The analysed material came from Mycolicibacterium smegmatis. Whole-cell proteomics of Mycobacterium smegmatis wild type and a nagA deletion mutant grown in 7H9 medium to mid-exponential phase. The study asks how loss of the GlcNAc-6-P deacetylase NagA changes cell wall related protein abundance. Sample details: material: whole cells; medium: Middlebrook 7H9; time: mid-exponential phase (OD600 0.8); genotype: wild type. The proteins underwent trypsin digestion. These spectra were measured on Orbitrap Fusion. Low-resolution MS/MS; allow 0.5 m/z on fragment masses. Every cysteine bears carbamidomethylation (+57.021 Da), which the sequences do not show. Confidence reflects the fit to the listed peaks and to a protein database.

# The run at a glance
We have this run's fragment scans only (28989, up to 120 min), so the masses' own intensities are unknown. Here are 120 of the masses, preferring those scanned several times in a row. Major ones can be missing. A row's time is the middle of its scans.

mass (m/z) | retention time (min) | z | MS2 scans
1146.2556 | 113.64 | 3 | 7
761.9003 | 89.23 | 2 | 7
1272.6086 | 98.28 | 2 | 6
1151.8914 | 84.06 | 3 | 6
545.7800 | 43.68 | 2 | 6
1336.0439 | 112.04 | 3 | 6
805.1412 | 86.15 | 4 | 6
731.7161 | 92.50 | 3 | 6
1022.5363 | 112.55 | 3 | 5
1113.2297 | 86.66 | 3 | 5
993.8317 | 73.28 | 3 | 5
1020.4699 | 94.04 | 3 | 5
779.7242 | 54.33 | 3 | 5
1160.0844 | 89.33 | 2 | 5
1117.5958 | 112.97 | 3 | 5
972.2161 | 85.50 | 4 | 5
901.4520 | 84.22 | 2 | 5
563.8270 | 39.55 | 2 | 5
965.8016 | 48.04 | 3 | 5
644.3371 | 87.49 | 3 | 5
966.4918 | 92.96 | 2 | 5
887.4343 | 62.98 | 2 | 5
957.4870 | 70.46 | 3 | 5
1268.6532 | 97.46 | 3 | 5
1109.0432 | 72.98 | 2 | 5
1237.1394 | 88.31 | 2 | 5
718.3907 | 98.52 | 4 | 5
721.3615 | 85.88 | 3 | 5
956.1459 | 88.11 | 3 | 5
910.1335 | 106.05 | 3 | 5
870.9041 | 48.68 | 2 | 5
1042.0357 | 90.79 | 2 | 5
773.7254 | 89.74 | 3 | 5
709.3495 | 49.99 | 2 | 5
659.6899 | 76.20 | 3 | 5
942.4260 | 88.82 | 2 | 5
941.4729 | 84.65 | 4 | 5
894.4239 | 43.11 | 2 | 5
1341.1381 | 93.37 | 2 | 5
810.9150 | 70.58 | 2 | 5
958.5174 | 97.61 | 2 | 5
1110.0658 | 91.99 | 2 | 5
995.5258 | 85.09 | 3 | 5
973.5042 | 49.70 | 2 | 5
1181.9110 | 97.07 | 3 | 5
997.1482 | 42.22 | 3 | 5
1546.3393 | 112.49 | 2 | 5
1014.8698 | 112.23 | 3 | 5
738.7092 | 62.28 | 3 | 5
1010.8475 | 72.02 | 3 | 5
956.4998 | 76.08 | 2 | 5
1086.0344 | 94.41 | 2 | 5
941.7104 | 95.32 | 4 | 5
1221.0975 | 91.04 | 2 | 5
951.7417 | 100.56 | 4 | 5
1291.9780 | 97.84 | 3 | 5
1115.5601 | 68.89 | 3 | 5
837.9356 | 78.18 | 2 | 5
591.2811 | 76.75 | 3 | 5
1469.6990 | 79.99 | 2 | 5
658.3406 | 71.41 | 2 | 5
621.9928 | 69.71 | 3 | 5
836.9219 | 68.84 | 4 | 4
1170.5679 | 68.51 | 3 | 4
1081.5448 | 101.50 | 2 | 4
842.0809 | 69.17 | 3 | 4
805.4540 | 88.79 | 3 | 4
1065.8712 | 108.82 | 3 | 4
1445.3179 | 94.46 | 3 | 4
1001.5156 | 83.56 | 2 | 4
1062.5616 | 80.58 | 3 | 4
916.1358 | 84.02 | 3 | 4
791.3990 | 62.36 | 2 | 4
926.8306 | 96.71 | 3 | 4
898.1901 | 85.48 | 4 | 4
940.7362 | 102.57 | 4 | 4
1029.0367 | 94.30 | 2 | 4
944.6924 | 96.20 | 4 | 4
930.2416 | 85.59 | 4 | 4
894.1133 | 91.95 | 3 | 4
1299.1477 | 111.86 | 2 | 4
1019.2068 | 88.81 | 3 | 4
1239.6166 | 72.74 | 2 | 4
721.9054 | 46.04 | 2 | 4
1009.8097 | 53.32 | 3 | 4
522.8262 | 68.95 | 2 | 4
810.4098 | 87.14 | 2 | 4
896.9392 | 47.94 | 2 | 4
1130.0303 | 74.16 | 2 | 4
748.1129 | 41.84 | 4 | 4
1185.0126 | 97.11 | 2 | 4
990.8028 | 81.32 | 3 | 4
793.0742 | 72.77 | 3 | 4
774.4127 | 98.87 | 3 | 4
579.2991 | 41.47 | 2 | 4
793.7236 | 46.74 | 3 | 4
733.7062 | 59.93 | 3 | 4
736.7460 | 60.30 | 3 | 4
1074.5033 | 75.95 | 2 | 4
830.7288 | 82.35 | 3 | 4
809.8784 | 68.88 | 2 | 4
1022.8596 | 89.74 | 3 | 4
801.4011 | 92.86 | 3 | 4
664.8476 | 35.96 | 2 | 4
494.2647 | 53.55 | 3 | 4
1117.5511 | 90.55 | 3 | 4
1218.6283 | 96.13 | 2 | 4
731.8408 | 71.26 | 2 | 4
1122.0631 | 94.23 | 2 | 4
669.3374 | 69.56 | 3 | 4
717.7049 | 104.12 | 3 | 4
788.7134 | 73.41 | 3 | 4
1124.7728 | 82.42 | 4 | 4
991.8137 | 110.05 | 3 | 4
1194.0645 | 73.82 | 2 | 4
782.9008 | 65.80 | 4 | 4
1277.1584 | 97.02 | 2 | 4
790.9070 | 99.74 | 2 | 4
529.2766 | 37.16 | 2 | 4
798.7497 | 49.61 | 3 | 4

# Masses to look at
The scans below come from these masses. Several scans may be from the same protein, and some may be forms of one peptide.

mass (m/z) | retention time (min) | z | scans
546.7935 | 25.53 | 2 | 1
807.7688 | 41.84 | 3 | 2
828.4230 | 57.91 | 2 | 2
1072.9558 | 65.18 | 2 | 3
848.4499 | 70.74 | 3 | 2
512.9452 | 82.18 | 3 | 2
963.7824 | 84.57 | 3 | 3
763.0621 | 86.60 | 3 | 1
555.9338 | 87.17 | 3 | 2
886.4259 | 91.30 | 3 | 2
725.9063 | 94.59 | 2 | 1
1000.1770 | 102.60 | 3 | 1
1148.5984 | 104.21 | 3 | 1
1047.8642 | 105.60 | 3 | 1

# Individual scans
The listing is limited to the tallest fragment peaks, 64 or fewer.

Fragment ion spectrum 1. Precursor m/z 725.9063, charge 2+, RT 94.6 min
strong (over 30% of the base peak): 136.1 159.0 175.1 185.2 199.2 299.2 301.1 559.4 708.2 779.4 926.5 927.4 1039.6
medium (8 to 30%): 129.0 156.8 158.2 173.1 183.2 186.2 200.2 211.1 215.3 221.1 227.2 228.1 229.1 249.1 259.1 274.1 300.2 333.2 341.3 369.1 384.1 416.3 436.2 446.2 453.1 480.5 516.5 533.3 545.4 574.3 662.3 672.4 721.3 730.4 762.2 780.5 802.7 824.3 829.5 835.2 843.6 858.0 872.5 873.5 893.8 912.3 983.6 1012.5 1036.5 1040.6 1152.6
Plausible peptides:
#1 LANLLFAYELQR	99%
Peak assignments:
175.1,y1
416.3,y3
545.4,y4
708.2,y5
779.4,y6
926.5,y7
1039.6,y8
1152.6,y9
185.2,b2
299.2,b3
672.4,b6
136.1,Imm-Y
780.5,y6 13C
927.4,y7 13C
1040.6,y8 13C

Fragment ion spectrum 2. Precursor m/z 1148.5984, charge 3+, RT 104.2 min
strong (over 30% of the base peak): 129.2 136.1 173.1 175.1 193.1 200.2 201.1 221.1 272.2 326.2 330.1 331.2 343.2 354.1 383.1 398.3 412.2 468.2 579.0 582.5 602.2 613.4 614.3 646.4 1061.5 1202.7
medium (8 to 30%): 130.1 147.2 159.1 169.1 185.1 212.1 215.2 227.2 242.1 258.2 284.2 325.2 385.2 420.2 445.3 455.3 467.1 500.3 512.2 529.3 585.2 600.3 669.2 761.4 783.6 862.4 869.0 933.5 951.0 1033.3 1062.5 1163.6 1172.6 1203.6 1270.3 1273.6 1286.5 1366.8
Plausible peptides:
#1 AEELGLTWLAEIGAHGVVAGPDSTLQSQPANAIK	75%
Peak assignments:
147.2,y1
445.3,y4
613.4,y6
201.1,b2
330.1,b3
500.3,b5
129.2,y1-H2O
173.1,a2
159.1,Imm-W
614.3,y6 13C

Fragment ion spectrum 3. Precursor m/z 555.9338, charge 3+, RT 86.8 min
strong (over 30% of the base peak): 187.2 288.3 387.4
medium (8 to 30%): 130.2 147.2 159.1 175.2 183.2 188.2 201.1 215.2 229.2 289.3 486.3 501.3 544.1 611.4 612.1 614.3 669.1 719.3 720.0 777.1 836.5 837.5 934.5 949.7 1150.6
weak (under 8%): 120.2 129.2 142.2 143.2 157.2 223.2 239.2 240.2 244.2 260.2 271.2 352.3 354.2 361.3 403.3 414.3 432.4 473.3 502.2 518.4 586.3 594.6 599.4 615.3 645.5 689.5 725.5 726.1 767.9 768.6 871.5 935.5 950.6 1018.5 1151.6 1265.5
Plausible peptides:
#1 LDTDWFDVRDDLR	99%
Peak assignments:
175.2,y1
288.3,y2
403.3,y3
387.4,y6(2+)
611.4,y9(2+)
669.1,y10(2+)
719.3,y11(2+)
777.1,y12(2+)
229.2,b2
157.2,y1-H2O
271.2,y2-NH3
501.3,y4-NH3
871.5,y7-NH3
1018.5,y8-NH3
201.1,a2
120.2,Imm-F
159.1,Imm-W
502.2,y4-NH3 13C

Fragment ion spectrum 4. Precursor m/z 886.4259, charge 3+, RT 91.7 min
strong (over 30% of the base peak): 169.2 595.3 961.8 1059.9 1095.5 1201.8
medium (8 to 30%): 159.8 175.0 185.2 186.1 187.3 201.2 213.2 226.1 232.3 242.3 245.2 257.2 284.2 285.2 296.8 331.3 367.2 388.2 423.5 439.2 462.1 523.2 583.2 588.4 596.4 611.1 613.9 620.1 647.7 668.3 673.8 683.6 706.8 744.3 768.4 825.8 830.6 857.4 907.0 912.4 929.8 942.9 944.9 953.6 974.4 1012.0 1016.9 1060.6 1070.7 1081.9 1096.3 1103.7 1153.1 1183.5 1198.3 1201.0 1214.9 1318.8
Plausible peptides:
#1 AANPDAPVVYTGPLDRYFDYAEGR	90%
Peak assignments:
175.0,y1
232.3,y2
595.3,y5
857.4,y7
830.6,y14(2+)
912.4,y15(2+)
961.8,y16(2+)
1059.9,y18(2+)
706.8,y18(3+)
1201.0,y21(2+)
257.2,b3
974.4,b18(2+)
523.2,b6-NH3
596.4,y5 13C

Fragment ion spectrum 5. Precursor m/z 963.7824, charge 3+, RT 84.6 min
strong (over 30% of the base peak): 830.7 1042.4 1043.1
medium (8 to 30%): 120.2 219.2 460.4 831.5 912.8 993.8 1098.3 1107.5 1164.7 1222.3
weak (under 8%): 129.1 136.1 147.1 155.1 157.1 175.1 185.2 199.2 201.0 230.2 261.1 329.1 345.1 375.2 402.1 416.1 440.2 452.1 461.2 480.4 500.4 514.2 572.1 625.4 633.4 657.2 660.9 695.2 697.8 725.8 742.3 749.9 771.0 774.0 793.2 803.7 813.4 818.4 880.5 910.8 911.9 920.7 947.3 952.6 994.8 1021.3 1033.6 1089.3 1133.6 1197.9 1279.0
Plausible peptides:
#1 FADNDDEPYYPINTEADRAVLAAYR	90%
Peak assignments:
175.1,y1
480.4,y4
460.4,y8(2+)
830.7,y15(2+)
911.9,y16(2+)
993.8,y17(2+)
1042.4,y18(2+)
219.2,b2
157.1,y1-H2O
201.0,b2-H2O
120.2,Imm-F
136.1,Imm-Y

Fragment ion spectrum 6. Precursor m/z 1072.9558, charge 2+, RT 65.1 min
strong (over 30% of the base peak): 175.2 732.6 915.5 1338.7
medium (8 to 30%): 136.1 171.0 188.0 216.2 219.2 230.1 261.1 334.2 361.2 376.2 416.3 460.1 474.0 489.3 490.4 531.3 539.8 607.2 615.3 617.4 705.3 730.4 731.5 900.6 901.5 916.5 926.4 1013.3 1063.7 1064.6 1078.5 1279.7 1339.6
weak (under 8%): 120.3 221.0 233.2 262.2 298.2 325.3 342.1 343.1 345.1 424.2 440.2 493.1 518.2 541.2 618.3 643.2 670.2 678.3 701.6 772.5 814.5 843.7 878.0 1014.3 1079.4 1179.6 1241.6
Against scan 5, the neutral mass is about 744.43 Da lighter. Shared peaks include that scan's b2 and y1. Shifted by that mass, divided by the ion's charge: scan 5's y16(2+) to 539.8 (y9(2+) here).
Plausible peptides:
#1 FADNDDEPYYPINTEADR	99%
Peak assignments:
175.2,y1
361.2,y3
705.3,y6
915.5,y8
1078.5,y9
539.8,y9(2+)
1241.6,y10
1338.7,y11
219.2,b2
334.2,b3
678.3,b6
343.1,y3-H2O
136.1,Imm-Y
916.5,y8 13C
1079.4,y9 13C
1339.6,y11 13C

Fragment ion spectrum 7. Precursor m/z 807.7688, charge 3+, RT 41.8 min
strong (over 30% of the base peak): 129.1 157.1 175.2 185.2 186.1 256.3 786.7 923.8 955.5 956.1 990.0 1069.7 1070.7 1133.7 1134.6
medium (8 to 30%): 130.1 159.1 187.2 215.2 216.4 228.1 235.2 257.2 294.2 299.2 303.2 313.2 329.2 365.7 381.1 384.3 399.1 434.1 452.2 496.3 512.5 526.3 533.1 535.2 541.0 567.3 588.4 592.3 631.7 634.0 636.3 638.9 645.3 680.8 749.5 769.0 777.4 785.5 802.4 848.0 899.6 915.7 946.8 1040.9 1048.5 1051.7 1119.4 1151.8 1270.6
Plausible peptides:
#1 LAAAGKPTISVAAHPGLSNTELM[Oxidation]R	90%
Peak assignments:
175.2,y1
1133.7,y10
1270.6,y11
955.5,y18(2+)
1048.5,y20(2+)
1119.4,y22(2+)
185.2,b2
256.3,b3
384.3,b5
512.5,b6
541.0,b12(2+)
1151.8,b13
645.3,b14(2+)
228.1,a3
299.2,a4
157.1,a2 or y1-H2O
1134.6,y10 13C

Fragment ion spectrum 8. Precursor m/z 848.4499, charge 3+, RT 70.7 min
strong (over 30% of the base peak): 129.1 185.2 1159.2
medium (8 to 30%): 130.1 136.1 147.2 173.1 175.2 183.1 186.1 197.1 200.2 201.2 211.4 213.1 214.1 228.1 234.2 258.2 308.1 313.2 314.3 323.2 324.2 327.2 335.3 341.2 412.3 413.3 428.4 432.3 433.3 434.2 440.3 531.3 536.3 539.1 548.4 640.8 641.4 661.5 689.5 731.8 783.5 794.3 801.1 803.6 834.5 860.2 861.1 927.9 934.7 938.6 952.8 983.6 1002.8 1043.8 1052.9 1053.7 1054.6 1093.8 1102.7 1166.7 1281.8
Plausible peptides:
#1 KVIVTVGELHGEDIDNYLNVTSK	99%
Peak assignments:
147.2,y1
234.2,y2
335.3,y3
434.2,y4
548.4,y5
661.5,y6
938.6,y8
1053.7,y9
1166.7,y10
1281.8,y11
641.4,y11(2+)
952.8,y17(2+)
1052.9,y19(2+)
228.1,b2
341.2,b3
440.3,b4
539.1,b10(2+)
689.5,b13(2+)
129.1,y1-H2O
531.3,y5-NH3
324.2,b3-NH3
200.2,a2
136.1,Imm-Y
1054.6,y9 13C

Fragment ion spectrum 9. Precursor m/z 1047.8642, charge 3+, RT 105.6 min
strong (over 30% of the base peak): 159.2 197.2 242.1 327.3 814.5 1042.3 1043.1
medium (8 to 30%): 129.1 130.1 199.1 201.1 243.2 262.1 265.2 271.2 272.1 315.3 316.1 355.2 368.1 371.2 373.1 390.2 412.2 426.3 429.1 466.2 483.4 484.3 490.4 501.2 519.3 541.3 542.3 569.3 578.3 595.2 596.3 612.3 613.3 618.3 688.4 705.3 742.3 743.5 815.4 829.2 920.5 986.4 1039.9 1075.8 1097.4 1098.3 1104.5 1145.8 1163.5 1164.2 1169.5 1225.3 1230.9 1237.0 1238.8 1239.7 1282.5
Plausible peptides:
#1 GALIWEFNQPWSIEEIEIGDPVKDEVK	90%
Peak assignments:
490.4,y4
618.3,y5
814.5,y7
986.4,y9
129.1,b2
242.1,b3
355.2,b4
541.3,b5
327.3,a4
159.2,Imm-W
815.4,y7 13C

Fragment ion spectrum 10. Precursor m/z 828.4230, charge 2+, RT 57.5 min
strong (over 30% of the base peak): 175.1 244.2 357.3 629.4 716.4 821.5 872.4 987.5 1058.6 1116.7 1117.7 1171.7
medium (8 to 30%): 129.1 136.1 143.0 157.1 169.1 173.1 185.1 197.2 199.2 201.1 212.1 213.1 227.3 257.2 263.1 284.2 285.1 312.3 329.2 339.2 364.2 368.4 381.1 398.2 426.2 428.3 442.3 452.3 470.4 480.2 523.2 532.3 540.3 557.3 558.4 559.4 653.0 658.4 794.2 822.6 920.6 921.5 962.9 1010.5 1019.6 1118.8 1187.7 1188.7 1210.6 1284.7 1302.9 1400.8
Plausible peptides:
#1 AANPDAPVVYTGPLDR	99%
Peak assignments:
175.1,y1
557.3,y5
658.4,y6
821.5,y7
920.6,y8
1019.6,y9
1116.7,y10
1187.7,y11
1302.9,y12
143.0,b2
257.2,b3
540.3,b6
157.1,y1-H2O
1284.7,y12-H2O
452.3,b5-NH3
136.1,Imm-Y
558.4,y5 13C
822.6,y7 13C
921.5,y8 13C
1117.7,y10 13C
1188.7,y11 13C

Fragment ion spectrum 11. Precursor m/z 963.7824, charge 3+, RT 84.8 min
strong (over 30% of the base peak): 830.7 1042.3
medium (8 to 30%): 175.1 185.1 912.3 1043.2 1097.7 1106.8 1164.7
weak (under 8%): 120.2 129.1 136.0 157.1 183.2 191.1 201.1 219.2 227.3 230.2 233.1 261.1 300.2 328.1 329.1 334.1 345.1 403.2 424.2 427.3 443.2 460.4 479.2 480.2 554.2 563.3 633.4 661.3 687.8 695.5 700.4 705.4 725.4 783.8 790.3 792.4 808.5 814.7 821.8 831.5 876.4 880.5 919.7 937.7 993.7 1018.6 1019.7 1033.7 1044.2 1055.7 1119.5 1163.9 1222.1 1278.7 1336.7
Same precursor as scan 5 and at about the same time. Recurring here: that scan's b2, y1, y4, y15(2+), y16(2+), y17(2+) and y18(2+).
Plausible peptides:
#1 FADNDDEPYYPINTEADRAVLAAYR	99%
Peak assignments:
175.1,y1
480.2,y4
725.4,y13(2+)
830.7,y15(2+)
912.3,y16(2+)
993.7,y17(2+)
1042.3,y18(2+)
1106.8,y19(2+)
1278.7,y22(2+)
219.2,b2
334.1,b3
563.3,b5
157.1,y1-H2O
1097.7,y19-H2O(2+)
201.1,b2-H2O
661.3,b6-NH3
790.3,b7-NH3
191.1,a2
136.0,Imm-Y

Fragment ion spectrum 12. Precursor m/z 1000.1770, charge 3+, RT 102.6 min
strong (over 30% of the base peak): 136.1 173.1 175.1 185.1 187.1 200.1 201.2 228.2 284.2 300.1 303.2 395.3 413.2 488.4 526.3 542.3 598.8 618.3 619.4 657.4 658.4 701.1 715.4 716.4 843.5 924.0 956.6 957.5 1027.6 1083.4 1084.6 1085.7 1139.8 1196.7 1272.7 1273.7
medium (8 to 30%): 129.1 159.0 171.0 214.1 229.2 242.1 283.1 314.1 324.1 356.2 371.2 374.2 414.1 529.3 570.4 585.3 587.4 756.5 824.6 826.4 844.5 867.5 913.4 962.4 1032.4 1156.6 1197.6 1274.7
Plausible peptides:
#1 SGDIRPGDDVAIFGIGGVGMGALQGAVNAGAR	99%
Peak assignments:
175.1,y1
303.2,y3
374.2,y4
488.4,y5
587.4,y6
658.4,y7
715.4,y8
843.5,y9
956.6,y10
1027.6,y11
1084.6,y12
1272.7,y14
529.3,b5
913.4,b9
1083.4,b11
542.3,b11(2+)
1196.7,b12
598.8,b12(2+)
701.1,b14(2+)
228.2,y2-H2O
570.4,y6-NH3
826.4,y9-NH3
242.1,b3-H2O
356.2,y4-H2O or b4-NH3
716.4,y8 13C
844.5,y9 13C
1085.7,y12 13C

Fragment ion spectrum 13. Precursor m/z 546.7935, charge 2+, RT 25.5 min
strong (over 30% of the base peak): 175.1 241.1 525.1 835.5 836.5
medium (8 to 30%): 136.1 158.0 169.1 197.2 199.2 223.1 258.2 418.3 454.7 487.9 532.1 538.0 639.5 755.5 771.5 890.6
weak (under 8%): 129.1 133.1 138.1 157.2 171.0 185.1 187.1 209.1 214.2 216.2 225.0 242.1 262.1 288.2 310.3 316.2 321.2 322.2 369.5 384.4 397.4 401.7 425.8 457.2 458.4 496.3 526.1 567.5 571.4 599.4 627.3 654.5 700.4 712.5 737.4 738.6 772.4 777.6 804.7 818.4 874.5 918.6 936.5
Plausible peptides:
#1 AIHAELGPER	99%
Peak assignments:
175.1,y1
458.4,y4
571.4,y5
700.4,y6
771.5,y7
454.7,y8(2+)
185.1,b2
918.6,b9
158.0,y1-NH3
890.6,a9 or y8-H2O
538.0,prec-H2O(2+)
772.4,y7 13C

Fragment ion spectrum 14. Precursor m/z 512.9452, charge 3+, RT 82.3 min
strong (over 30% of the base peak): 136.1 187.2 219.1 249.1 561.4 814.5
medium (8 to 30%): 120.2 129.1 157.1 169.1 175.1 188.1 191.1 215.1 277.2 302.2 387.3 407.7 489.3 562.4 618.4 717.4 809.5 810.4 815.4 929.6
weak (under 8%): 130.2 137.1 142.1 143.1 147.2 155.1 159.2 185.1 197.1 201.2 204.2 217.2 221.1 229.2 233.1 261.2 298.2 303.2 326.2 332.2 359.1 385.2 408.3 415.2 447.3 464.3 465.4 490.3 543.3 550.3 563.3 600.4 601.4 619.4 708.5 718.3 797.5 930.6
Plausible peptides:
#1 YIFAIDPVEWKR	99%
Peak assignments:
175.1,y1
489.3,y3
618.4,y4
717.4,y5
814.5,y6
407.7,y6(2+)
929.6,y7
465.4,y7(2+)
277.2,b2
157.1,y1-H2O
600.4,y4-H2O
601.4,y4-NH3
797.5,y6-NH3
249.1,a2
120.2,Imm-F
136.1,Imm-Y
159.2,Imm-W
490.3,y3 13C
619.4,y4 13C
718.3,y5 13C
815.4,y6 13C
930.6,y7 13C

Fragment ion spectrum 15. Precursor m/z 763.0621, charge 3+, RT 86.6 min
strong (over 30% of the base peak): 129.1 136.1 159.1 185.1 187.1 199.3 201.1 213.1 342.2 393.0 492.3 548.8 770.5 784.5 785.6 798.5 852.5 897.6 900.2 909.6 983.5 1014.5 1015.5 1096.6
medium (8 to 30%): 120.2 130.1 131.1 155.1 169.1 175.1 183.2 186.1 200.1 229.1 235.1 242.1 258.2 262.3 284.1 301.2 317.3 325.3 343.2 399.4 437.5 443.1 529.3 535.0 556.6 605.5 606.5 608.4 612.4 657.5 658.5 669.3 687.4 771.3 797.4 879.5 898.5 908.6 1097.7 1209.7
Plausible peptides:
#1 LEGHFTLVFASADDPGTIVAAR	99%
Peak assignments:
175.1,y1
317.3,y3
529.3,y5
687.4,y7
784.5,y8
393.0,y8(2+)
1014.5,y10
852.5,y17(2+)
437.5,b4
798.5,b7
897.6,b8
229.1,y2-NH3
399.4,y4-NH3
612.4,y6-H2O
879.5,b8-H2O
120.2,Imm-F
785.6,y8 13C
898.5,b8 13C
1015.5,y10 13C

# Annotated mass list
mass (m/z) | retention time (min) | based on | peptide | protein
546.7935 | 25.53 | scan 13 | AIHAELGPER | Phosphoglycolate phosphatase, chromosomal (A0QZX4)
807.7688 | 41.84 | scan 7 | LAAAGKPTISVAAHPGLSNTELM[Oxidation]R | Short chain dehydrogenase (A0QQS8)
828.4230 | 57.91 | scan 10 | AANPDAPVVYTGPLDR | glf
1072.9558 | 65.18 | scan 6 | FADNDDEPYYPINTEADR | glf
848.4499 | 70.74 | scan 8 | KVIVTVGELHGEDIDNYLNVTSK | alcohol dehydrogenase (A0R4K5)
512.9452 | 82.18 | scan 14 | YIFAIDPVEWKR | alcohol dehydrogenase (A0R4K5)
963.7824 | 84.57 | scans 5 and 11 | FADNDDEPYYPINTEADRAVLAAYR | glf
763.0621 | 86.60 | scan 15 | LEGHFTLVFASADDPGTIVAAR | glmS
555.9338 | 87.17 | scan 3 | LDTDWFDVRDDLR | glf
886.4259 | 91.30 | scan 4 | AANPDAPVVYTGPLDRYFDYAEGR | glf
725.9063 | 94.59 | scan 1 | LANLLFAYELQR | Short chain dehydrogenase (A0QQS8)
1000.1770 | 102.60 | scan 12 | SGDIRPGDDVAIFGIGGVGMGALQGAVNAGAR | alcohol dehydrogenase (A0R4K5)
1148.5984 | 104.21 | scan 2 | AEELGLTWLAEIGAHGVVAGPDSTLQSQPANAIK (uncertain) | MSMEG_4920, if the peptide is right
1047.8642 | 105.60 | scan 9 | GALIWEFNQPWSIEEIEIGDPVKDEVK | alcohol dehydrogenase (A0R4K5)

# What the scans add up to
- Scans 1 and 7: 2 peptides of Short chain dehydrogenase (MSMEG_0863, A0QQS8). These scans cover residues 184-195 and 197-220 of its 307 residues.
- Scans 3, 4, 5, 6, 10 and 11: 5 peptides of UDP-galactopyranose mutase (glf, I7GAR6). These scans cover residues 230-266 and 328-352 of its 412 residues.
- Scans 8, 9, 12 and 14: 4 peptides of alcohol dehydrogenase (MSMEG_5866, A0R4K5). These scans cover residues 5-31, 181-224 and 257-279 of its 375 residues.